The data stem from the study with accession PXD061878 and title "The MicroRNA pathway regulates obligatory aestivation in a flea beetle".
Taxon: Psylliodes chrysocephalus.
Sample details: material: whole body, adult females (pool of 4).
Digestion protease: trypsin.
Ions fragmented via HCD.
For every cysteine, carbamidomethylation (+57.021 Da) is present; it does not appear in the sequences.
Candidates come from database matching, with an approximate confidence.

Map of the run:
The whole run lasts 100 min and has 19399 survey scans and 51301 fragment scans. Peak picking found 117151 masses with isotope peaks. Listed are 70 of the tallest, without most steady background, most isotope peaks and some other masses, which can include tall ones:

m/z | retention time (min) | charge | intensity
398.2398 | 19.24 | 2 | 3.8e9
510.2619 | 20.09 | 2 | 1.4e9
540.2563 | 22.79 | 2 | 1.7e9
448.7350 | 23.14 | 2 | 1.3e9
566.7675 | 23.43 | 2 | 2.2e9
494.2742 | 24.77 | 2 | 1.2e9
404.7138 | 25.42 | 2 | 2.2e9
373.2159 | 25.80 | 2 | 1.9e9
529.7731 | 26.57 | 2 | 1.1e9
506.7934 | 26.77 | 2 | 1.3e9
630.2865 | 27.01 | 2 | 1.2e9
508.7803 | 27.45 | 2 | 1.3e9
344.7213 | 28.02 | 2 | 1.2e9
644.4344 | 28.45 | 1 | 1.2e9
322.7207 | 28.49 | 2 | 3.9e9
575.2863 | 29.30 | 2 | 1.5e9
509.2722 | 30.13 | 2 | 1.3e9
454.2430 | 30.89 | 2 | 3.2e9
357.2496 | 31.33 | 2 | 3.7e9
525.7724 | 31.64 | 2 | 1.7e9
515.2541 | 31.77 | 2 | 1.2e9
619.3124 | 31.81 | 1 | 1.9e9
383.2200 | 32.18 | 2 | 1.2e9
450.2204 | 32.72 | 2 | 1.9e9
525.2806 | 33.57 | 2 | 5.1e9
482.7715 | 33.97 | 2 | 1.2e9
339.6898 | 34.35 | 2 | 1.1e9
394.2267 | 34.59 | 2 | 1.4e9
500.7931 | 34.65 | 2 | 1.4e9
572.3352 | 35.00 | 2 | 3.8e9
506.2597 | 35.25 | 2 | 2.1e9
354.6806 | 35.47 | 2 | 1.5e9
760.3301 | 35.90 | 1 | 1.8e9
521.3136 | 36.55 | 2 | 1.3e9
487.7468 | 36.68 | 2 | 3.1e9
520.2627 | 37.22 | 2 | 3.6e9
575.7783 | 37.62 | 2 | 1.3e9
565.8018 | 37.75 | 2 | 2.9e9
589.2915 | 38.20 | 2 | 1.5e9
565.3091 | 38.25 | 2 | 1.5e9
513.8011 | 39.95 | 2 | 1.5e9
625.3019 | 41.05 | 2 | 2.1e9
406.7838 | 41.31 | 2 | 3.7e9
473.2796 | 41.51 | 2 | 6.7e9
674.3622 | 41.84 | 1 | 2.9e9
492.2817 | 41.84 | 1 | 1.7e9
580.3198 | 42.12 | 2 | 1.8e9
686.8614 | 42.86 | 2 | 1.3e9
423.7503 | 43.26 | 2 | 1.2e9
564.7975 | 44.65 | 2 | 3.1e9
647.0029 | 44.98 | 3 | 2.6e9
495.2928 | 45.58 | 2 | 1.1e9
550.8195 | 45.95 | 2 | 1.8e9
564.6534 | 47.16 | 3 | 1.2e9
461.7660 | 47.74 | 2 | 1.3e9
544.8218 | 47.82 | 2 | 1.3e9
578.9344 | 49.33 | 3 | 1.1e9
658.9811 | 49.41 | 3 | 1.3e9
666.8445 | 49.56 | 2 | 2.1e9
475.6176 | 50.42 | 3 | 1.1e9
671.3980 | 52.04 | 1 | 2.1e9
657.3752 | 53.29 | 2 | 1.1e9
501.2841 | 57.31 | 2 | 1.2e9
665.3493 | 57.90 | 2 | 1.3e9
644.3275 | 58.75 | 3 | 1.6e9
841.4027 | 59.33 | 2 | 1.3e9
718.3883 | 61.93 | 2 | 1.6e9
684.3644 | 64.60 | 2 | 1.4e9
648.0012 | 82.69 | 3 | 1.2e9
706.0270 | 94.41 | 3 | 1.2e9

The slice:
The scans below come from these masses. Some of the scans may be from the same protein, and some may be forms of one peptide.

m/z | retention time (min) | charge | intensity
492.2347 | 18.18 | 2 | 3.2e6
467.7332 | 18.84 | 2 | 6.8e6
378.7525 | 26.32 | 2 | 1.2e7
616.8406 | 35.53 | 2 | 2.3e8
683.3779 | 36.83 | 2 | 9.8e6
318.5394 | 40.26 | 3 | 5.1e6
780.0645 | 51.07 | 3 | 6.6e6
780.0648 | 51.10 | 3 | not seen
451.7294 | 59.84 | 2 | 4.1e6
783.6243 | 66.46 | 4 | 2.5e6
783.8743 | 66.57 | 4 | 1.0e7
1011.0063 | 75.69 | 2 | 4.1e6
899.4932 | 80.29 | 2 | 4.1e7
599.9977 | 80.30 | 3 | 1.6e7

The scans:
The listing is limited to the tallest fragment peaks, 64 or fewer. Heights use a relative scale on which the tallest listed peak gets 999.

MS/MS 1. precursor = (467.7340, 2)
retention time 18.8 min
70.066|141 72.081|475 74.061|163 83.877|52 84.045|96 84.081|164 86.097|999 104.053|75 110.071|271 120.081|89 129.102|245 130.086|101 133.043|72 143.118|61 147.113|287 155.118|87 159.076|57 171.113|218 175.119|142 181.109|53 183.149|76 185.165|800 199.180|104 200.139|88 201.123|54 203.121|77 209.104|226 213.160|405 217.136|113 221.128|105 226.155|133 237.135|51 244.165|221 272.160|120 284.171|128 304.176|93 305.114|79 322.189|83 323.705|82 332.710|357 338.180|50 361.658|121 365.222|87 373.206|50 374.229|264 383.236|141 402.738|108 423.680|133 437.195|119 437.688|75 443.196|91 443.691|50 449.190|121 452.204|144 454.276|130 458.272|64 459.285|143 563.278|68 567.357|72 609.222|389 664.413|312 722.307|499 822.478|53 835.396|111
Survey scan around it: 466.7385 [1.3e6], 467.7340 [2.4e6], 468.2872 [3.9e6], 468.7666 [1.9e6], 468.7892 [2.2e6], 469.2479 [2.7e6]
Fragment assignments: 175.12: y1 +R, 449.19: y3 +NC, 609.22: y4 +C, 305.11: y4^2+, 722.31: y5 +L, 361.66: y5^2+, 835.40: y6 +L, 213.16: b2 +VL, 185.17: a2, 72.08: immonium V, 86.10: immonium L/I, 133.04: immonium C(cam)
Candidate sequences:
* VLLCNCR, 0.95

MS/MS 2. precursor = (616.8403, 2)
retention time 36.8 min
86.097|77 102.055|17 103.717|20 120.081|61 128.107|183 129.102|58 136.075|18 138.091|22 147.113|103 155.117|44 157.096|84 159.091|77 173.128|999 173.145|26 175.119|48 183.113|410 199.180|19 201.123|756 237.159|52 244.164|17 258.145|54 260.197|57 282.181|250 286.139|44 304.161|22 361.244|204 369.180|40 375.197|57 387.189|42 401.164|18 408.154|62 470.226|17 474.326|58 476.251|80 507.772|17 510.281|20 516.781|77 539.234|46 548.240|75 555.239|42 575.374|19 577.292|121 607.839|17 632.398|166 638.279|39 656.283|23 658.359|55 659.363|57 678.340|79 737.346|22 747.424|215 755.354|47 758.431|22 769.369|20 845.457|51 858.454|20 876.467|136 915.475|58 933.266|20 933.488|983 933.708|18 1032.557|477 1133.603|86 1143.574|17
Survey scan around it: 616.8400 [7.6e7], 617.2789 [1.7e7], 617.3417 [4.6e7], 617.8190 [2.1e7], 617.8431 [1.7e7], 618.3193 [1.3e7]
Fragment assignments: none
Candidate sequences: none found

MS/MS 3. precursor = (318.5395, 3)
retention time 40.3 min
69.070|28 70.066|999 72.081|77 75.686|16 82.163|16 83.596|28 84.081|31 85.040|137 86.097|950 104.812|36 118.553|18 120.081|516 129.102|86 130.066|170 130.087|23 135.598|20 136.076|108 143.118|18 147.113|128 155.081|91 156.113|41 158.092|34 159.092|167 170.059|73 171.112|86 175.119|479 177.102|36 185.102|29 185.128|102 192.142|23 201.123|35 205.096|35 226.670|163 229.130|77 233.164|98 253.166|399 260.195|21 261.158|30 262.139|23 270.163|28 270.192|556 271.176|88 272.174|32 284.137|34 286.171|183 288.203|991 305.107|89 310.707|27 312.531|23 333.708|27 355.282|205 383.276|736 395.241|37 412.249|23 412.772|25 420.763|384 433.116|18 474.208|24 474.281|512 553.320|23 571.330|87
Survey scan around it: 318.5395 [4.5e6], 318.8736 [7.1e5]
Fragment assignments: 175.12: y1 +R, 288.20: y2 +I, 474.28: y3 +W, 571.33: y4 +P, 286.17: y4^2+, 420.76: y6^2+ +RL, 270.19: b2 +IR, 135.60: b2^2+, 383.28: b3 +L, 192.14: b3^2+, 333.71: b5^2+ +PW, 158.09: y1-NH3, 271.18: y2-NH3, 229.13: y3-NH3^2+, 553.32: y4-H2O, 412.25: y6-NH3^2+, 253.17: b2-NH3, 355.28: a3, 284.14: int(PW), 70.07: immonium P, 86.10: immonium L/I, 159.09: immonium W
Candidate sequences:
* IRLPWIR, 0.99

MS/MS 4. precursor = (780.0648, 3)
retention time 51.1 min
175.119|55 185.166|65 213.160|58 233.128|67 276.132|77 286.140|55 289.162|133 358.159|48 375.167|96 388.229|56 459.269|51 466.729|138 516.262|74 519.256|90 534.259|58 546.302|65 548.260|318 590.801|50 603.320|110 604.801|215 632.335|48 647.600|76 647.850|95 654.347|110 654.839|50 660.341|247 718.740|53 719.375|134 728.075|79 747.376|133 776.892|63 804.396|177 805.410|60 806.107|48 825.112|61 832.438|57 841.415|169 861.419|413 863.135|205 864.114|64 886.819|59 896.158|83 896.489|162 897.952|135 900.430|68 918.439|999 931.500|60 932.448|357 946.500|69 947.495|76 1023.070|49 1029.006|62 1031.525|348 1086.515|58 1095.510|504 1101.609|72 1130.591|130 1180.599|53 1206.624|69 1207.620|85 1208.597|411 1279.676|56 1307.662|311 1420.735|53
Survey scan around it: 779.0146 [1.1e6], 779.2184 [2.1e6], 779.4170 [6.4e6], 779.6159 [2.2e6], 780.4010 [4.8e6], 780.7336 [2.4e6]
Fragment assignments: 175.12: y1 +R, 289.16: y3 +GG, 388.23: y4 +V, 459.27: y5 +A, 546.30: y6 +S, 603.32: y7 +G, 660.34: y8 +G, 747.38: y9 +S, 804.40: y10 +G, 861.42: y11 +G, 918.44: y12 +G, 1031.53: y13 +I, 516.26: y13^2+, 1130.59: y14 +V, 932.45: b8, 466.73: b8^2+, 1095.51: b9 +Y, 548.26: b9^2+, 1208.60: b10 +I, 604.80: b10^2+, 1307.66: b11 +V, 1420.74: b12 +I, 900.43: y12-H2O, 1180.60: a10, 1279.68: a11, 185.17: int(IV-CO), 213.16: int(IV)
Candidate sequences:
* TRPDLAYDYIVIGGGSGGSAVGGR, 0.99

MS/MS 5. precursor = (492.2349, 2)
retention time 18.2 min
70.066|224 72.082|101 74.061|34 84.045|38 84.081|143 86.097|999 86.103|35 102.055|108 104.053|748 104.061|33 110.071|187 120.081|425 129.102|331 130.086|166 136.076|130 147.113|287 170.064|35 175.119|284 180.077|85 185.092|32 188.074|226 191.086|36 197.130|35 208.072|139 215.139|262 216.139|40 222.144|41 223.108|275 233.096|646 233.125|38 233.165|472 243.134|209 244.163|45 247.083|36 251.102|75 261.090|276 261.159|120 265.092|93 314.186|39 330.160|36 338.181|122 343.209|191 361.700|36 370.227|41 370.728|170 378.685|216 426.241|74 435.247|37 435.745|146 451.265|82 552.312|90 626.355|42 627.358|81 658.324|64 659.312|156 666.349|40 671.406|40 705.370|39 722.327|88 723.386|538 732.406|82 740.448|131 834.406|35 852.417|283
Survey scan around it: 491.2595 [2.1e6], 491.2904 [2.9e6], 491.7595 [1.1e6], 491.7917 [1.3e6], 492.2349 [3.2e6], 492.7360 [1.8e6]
Fragment assignments: 175.12: y1 +R, 338.18: y2 +Y, 451.27: y3 +I, 552.31: y4 +T, 666.35: y5 +N, 852.42: y7 +EG, 261.09: b2 +ME, 705.37: y6-H2O, 834.41: y7-H2O, 233.10: a2, 197.13: int(TI-H2O), 215.14: int(TI), 74.06: immonium T, 84.05: immonium E-H2O, 86.10: immonium L/I, 102.06: immonium E, 104.05: immonium M, 136.08: immonium Y
Candidate sequences:
* MEGNTIYR, 0.99

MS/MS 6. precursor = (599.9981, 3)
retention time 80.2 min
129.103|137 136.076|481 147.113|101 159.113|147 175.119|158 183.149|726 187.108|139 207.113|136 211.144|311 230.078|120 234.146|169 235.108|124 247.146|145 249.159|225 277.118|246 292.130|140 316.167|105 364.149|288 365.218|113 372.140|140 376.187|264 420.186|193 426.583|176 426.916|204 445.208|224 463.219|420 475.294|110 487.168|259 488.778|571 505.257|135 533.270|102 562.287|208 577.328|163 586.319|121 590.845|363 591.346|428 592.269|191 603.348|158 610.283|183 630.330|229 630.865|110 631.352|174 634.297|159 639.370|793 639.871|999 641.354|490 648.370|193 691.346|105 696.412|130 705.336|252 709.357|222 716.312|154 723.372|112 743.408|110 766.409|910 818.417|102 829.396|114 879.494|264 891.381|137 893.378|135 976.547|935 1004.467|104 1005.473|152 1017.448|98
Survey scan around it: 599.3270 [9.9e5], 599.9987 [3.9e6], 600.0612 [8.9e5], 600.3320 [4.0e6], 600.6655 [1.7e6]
Fragment assignments: 147.11: y1 +K, 234.15: y2 +S, 475.29: y4 +QI, 603.35: y5 +Q, 766.41: y6 +Y, 879.49: y7 +I, 976.55: y8 +P, 488.78: y8^2+, 187.11: b2 +VS, 463.22: b4 +FE, 562.29: b5 +V, 709.36: b6 +F, 129.10: y1-H2O, 586.32: y5-NH3, 316.17: b3-H2O, 445.21: b4-H2O, 691.35: b6-H2O, 159.11: a2, 364.15: int(SFE), 376.19: int(FEV), 420.19: int(YQQ), 533.27: int(IYQQ), 630.33: int(PIYQQ), 743.41: int(PIYQQI), 136.08: immonium Y
Candidate sequences:
* VSFEVFLPIYQQISK, 0.99

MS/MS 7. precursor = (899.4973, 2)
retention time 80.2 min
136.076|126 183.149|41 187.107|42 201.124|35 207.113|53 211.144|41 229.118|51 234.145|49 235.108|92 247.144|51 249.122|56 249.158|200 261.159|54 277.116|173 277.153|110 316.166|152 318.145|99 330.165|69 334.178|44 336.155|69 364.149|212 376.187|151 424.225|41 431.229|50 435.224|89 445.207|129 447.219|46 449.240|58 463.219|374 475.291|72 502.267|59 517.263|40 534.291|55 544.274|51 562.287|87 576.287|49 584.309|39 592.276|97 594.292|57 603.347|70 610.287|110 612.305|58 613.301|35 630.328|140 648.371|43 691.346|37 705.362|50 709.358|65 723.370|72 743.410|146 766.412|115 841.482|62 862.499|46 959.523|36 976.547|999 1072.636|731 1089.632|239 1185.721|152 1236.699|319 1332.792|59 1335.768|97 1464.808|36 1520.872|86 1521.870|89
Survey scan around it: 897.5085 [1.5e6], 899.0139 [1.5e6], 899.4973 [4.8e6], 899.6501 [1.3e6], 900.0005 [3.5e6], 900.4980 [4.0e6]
The same neutral mass as scan 6, at another charge and at about the same time. Recurring here: scan 6's b4, b5, b6, y2, y4, y5, y6 and y8.
Fragment assignments: 234.15: y2 +SK, 475.29: y4 +QI, 603.35: y5 +Q, 766.41: y6 +Y, 976.55: y8 +PI, 1089.63: y9 +L, 1236.70: y10 +F, 1335.77: y11 +V, 1464.81: y12 +E, 187.11: b2 +VS, 334.18: b3 +F, 463.22: b4 +E, 562.29: b5 +V, 709.36: b6 +F, 959.52: y8-NH3, 316.17: b3-H2O, 445.21: b4-H2O, 544.27: b5-H2O, 691.35: b6-H2O, 435.22: a4, 534.29: a5, 183.15: int(LP-CO), 201.12: int(IS), 207.11: int(SF-CO), 211.14: int(LP), 229.12: int(EV), 235.11: int(SF), 247.14: int(VF), 249.12: int(FE-CO), 249.16: int(IY-CO), 261.16: int(FL), 277.12: int(FE), 277.15: int(IY), 364.15: int(SFE), 376.19: int(FEV), 502.27: int(PIYQ), 630.33: int(PIYQQ), 743.41: int(PIYQQI), 136.08: immonium Y
Candidate sequences:
* VSFEVFLPIYQQISK, 0.99

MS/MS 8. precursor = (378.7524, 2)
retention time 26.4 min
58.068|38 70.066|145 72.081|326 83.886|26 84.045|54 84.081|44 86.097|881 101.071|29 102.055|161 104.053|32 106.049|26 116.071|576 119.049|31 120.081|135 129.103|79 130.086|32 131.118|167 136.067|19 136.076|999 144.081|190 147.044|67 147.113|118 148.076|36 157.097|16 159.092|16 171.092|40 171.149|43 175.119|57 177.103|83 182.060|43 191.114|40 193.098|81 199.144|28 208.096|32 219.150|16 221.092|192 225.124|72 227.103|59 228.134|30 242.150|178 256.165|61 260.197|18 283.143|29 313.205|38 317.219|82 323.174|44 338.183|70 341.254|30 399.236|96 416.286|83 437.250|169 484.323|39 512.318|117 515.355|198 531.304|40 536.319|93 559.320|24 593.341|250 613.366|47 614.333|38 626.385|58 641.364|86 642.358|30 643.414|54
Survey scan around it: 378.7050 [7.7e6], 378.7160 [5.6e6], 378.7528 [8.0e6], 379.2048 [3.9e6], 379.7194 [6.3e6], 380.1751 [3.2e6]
Fragment assignments: 147.11: y1 +K, 260.20: y2 +I, 317.22: y3 +G, 416.29: y4 +V, 515.36: y5 +V, 643.41: y6 +Q, 242.15: b2 +LQ, 129.10: y1-H2O, 130.09: y1-NH3, 626.39: y6-NH3, 225.12: b2-NH3, 256.17: int(VVG), 72.08: immonium V, 84.05: immonium Q-NH3, 84.08: immonium K-NH3, 86.10: immonium L/I, 101.07: immonium Q
Candidate sequences:
* LQVVGIK, 0.99

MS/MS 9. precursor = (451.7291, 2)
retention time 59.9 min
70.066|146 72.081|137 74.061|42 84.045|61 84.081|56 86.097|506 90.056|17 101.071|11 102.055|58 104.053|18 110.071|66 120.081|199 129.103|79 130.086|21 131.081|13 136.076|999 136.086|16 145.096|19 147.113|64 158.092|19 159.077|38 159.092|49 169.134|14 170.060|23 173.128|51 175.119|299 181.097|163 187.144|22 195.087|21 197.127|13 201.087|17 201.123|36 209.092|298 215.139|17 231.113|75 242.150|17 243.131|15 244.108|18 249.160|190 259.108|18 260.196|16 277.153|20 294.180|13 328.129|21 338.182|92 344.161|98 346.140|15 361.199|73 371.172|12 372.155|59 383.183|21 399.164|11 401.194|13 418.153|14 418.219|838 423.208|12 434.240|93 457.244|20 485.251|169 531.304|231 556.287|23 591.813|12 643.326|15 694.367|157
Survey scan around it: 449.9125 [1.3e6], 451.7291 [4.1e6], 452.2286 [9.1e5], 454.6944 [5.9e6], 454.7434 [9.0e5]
Fragment assignments: 175.12: y1 +R, 361.20: y2 +W, 418.22: y3 +G, 531.30: y4 +L, 694.37: y5 +Y, 209.09: b2 +[-17.0265]-QP, 372.16: b3 +Y, 158.09: y1-NH3, 401.19: y3-NH3, 84.05: a1, 181.10: a2, 344.16: a3, 244.11: int(GW), 249.16: int(YL-CO), 277.15: int(YL), 70.07: immonium P, 86.10: immonium L/I, 101.07: immonium Q, 136.08: immonium Y, 159.09: immonium W
Candidate sequences:
* [-17.0265]-QPYLGWR, 0.99

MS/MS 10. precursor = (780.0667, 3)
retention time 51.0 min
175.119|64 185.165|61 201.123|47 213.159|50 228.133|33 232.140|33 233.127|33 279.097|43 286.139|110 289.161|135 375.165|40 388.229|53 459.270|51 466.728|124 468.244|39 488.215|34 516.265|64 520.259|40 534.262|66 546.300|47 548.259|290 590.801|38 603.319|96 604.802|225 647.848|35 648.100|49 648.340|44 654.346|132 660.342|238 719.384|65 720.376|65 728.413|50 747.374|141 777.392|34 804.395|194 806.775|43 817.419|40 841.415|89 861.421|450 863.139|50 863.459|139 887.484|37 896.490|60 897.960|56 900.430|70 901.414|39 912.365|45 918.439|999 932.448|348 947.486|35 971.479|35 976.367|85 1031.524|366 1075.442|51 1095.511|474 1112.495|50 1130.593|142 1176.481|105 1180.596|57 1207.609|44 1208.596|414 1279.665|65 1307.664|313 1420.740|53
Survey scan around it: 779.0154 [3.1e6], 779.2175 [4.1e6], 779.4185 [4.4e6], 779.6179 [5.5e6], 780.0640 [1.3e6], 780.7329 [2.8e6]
Same precursor as scan 4 and at about the same time. Shared peaks include that scan's y8, y9, y10, y11, y12, y13, y13^2+ and y14.
Fragment assignments: 175.12: y1 +R, 232.14: y2 +G, 289.16: y3 +G, 388.23: y4 +V, 459.27: y5 +A, 546.30: y6 +S, 603.32: y7 +G, 660.34: y8 +G, 747.37: y9 +S, 804.40: y10 +G, 861.42: y11 +G, 918.44: y12 +G, 1031.52: y13 +I, 516.27: y13^2+, 1130.59: y14 +V, 817.42: b7, 932.45: b8 +D, 466.73: b8^2+, 1095.51: b9 +Y, 548.26: b9^2+, 1208.60: b10 +I, 604.80: b10^2+, 1307.66: b11 +V, 1420.74: b12 +I, 900.43: y12-H2O, 901.41: y12-NH3, 1180.60: a10, 1279.67: a11, 185.17: int(IV-CO), 213.16: int(IV), 228.13: int(IGG), 279.10: int(YD)
Candidate sequences:
* TRPDLAYDYIVIGGGSGGSAVGGR, 0.99

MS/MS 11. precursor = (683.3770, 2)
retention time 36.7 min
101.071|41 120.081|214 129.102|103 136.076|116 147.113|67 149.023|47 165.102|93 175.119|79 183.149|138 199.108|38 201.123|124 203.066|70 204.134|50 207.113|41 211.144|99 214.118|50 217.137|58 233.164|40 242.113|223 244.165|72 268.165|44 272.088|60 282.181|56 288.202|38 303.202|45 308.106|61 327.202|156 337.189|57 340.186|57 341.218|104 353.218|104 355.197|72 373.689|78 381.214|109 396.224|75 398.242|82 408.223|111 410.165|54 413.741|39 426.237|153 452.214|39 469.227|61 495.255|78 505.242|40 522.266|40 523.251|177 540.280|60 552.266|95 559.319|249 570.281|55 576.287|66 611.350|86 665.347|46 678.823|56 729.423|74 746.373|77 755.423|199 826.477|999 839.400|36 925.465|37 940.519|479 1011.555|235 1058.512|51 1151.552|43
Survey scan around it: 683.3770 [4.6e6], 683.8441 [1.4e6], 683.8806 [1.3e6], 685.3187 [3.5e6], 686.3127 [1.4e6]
Fragment assignments: 175.12: y1 +R, 559.32: y5, 729.42: y7 +GL, 826.48: y8 +P, 413.74: y8^2+, 940.52: y9 +N, 1011.56: y10 +A, 611.35: y12^2+ +PL, 242.11: b3 +SGP, 355.20: b4 +L, 426.24: b5 +A, 540.28: b6 +N, 337.19: b4-H2O, 408.22: b5-H2O, 522.27: b6-H2O, 523.25: b6-NH3, 214.12: a3, 327.20: a4, 398.24: a5, 183.15: int(PL-CO), 201.12: int(VT), 211.14: int(PL), 268.17: int(GPL), 282.18: int(PLA), 396.22: int(PLAN)
Candidate sequences:
* SGPLANPGLPVTSR, 0.99

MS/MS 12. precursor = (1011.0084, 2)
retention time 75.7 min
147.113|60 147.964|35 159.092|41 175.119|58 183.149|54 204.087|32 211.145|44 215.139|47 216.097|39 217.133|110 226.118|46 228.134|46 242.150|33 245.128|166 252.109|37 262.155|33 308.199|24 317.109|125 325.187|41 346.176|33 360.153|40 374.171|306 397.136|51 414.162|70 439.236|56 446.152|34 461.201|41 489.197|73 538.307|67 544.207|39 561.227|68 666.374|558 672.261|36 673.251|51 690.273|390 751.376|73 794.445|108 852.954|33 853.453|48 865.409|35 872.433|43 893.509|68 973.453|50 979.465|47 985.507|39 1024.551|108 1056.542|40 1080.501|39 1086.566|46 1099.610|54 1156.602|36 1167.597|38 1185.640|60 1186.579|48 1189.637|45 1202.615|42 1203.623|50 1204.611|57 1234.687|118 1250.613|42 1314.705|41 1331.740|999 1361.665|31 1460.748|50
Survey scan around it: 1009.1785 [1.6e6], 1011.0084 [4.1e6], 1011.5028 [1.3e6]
Fragment assignments: 147.11: y1 +K, 794.45: y7, 893.51: y8 +V, 1024.55: y9 +M, 1234.69: y11 +PI, 1331.74: y12 +P, 666.37: y12^2+, 852.95: y15^2+ +PFE, 317.11: b3 +SND, 414.16: b4 +P, 561.23: b5 +F, 690.27: b6 +E, 1314.71: y12-NH3, 397.14: b4-NH3, 544.21: b5-NH3, 672.26: b6-H2O, 673.25: b6-NH3, 183.15: int(PI-CO), 211.15: int(PI), 215.14: int(LT), 217.13: int(PF-CO), 245.13: int(PF), 308.20: int(PPI), 360.15: int(DPF), 374.17: int(PFE), 439.24: int(PPIM), 489.20: int(DPFE), 538.31: int(PPIMV), 853.45: y15^2+ 13C
Candidate sequences:
* SNDPFEPPIMVGNYLTVK, 0.99

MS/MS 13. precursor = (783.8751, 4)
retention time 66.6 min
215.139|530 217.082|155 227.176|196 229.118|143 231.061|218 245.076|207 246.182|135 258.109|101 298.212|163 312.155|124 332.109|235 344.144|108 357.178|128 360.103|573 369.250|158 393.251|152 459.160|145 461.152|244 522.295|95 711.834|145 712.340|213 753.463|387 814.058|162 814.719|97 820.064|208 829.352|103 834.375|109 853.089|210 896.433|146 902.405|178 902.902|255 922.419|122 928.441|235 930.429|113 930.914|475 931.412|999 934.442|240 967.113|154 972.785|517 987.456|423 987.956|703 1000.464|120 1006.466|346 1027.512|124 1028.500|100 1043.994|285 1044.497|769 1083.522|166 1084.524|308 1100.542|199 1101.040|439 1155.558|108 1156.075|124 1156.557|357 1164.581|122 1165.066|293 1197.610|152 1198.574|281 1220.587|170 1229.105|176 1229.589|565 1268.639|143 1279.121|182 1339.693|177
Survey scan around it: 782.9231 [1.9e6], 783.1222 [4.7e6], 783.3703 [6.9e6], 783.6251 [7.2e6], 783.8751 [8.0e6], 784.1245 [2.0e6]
Fragment assignments: 246.18: y2 +VK, 393.25: y3 +F, 522.30: y4 +E, 928.44: y7 +NYE, 1027.51: y8 +V, 1198.57: y10 +GN, 711.83: y12^2+ +SH, 902.41: y15^2+ +HED, 930.91: y16^2+ +G, 987.46: y17^2+ +L, 1043.99: y18^2+ +L, 1100.54: y19^2+ +L, 1164.58: y20^2+ +Q, 1229.11: y21^2+ +E, 215.14: b2 +LT, 1155.56: y20-H2O^2+, 1220.59: y21-NH3^2+, 312.16: b3-H2O, 332.11: int(TDD), 344.14: int(DEV), 357.18: int(VEQ), 360.10: int(DDE), 461.15: int(TDDE), 712.34: y12^2+ 13C, 902.90: y15^2+ 13C, 931.41: y16^2+ 13C, 987.96: y17^2+ 13C, 1044.50: y18^2+ 13C, 1101.04: y19^2+ 13C
Candidate sequences:
* LTDDEVEQLLLGHEDSHGNVNYEEFVK isolated at M+3, 0.95

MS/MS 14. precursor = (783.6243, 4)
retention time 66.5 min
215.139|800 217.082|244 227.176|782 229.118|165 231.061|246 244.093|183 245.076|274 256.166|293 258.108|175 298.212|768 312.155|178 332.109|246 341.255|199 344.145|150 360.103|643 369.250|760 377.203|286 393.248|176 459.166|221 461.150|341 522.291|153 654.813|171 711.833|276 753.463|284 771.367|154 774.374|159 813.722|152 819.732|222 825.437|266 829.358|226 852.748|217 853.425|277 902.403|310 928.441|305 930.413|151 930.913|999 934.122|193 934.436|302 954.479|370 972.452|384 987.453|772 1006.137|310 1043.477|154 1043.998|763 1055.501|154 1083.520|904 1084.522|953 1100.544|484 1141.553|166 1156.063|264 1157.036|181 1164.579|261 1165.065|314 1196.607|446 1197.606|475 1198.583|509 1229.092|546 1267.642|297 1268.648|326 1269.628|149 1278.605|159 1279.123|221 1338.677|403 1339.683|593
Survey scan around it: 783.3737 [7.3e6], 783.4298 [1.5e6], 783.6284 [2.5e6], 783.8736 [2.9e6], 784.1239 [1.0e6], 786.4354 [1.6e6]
Fragment assignments: 393.25: y3 +FVK, 522.29: y4 +E, 928.44: y7 +NYE, 1141.55: y9 +NV, 1198.58: y10 +G, 711.83: y12^2+ +SH, 902.40: y15^2+ +HED, 930.91: y16^2+ +G, 987.45: y17^2+ +L, 1044.00: y18^2+ +L, 1100.54: y19^2+ +L, 1164.58: y20^2+ +Q, 1229.09: y21^2+ +E, 819.73: y21^3+, 1278.61: y22^2+ +V, 852.75: y22^3+, 934.12: y24^3+ +DE, 972.45: y25^3+ +D, 1006.14: y26^3+ +T, 215.14: b2 +LT, 930.41: b8, 1043.48: b9 +L, 1156.06: y20-NH3^2+, 1269.63: y22-H2O^2+, 312.16: b3-H2O, 332.11: int(TDD), 344.15: int(DEV), 360.10: int(DDE), 461.15: int(TDDE)
Candidate sequences:
* LTDDEVEQLLLGHEDSHGNVNYEEFVK isolated at M+2, 0.99

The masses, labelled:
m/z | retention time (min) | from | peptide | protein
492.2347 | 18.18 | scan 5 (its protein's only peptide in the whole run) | MEGNTIYR | Stabilizer of axonemal microtubules 1 (A0A9P0CVF4) (rests on one peptide)
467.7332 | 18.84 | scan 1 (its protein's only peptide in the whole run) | VLLCNCR | Laminin N-terminal domain-containing protein (A0A9P0GN32) (rests on one peptide)
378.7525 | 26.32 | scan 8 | LQVVGIK | Glucose-methanol-choline oxidoreductase N-terminal domain-containing protein (A0A9P0GI01)
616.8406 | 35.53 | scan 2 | no label | -
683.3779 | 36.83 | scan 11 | SGPLANPGLPVTSR | Glucose-methanol-choline oxidoreductase N-terminal domain-containing protein (A0A9P0GI01)
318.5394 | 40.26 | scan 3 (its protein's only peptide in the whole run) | IRLPWIR | coq3 (rests on one peptide)
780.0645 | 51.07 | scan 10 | TRPDLAYDYIVIGGGSGGSAVGGR | Glucose-methanol-choline oxidoreductase N-terminal domain-containing protein (A0A9P0GI01)
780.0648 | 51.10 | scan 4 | TRPDLAYDYIVIGGGSGGSAVGGR | Glucose-methanol-choline oxidoreductase N-terminal domain-containing protein (A0A9P0GI01)
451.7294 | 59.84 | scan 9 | [-17.0265]-QPYLGWR | Uncharacterized protein (A0A9P0CWP6)
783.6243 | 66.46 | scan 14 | LTDDEVEQLLLGHEDSHGNVNYEEFVK isolated at M+2 | EF-hand domain-containing protein (A0A9P0DCN2)
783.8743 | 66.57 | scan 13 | LTDDEVEQLLLGHEDSHGNVNYEEFVK isolated at M+3 | EF-hand domain-containing protein (A0A9P0DCN2)
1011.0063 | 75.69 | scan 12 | SNDPFEPPIMVGNYLTVK | Glucose-methanol-choline oxidoreductase N-terminal domain-containing protein (A0A9P0GI01)
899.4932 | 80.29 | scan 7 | VSFEVFLPIYQQISK | EF-hand domain-containing protein (A0A9P0DCN2)
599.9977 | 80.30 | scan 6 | VSFEVFLPIYQQISK | EF-hand domain-containing protein (A0A9P0DCN2)

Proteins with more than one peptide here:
- Scans 4, 8, 10, 11 and 12: 4 peptides of Glucose-methanol-choline oxidoreductase N-terminal domain-containing protein (PSYICH_LOCUS11051, A0A9P0GI01). These scans cover residues 51-74, 386-399, 463-480 and 564-570 of its 608 residues.
- Scans 6, 7, 13 and 14: 2 peptides of EF-hand domain-containing protein (PSYICH_LOCUS14015, A0A9P0DCN2). These scans cover residues 61-75 and 116-142 of its 147 residues.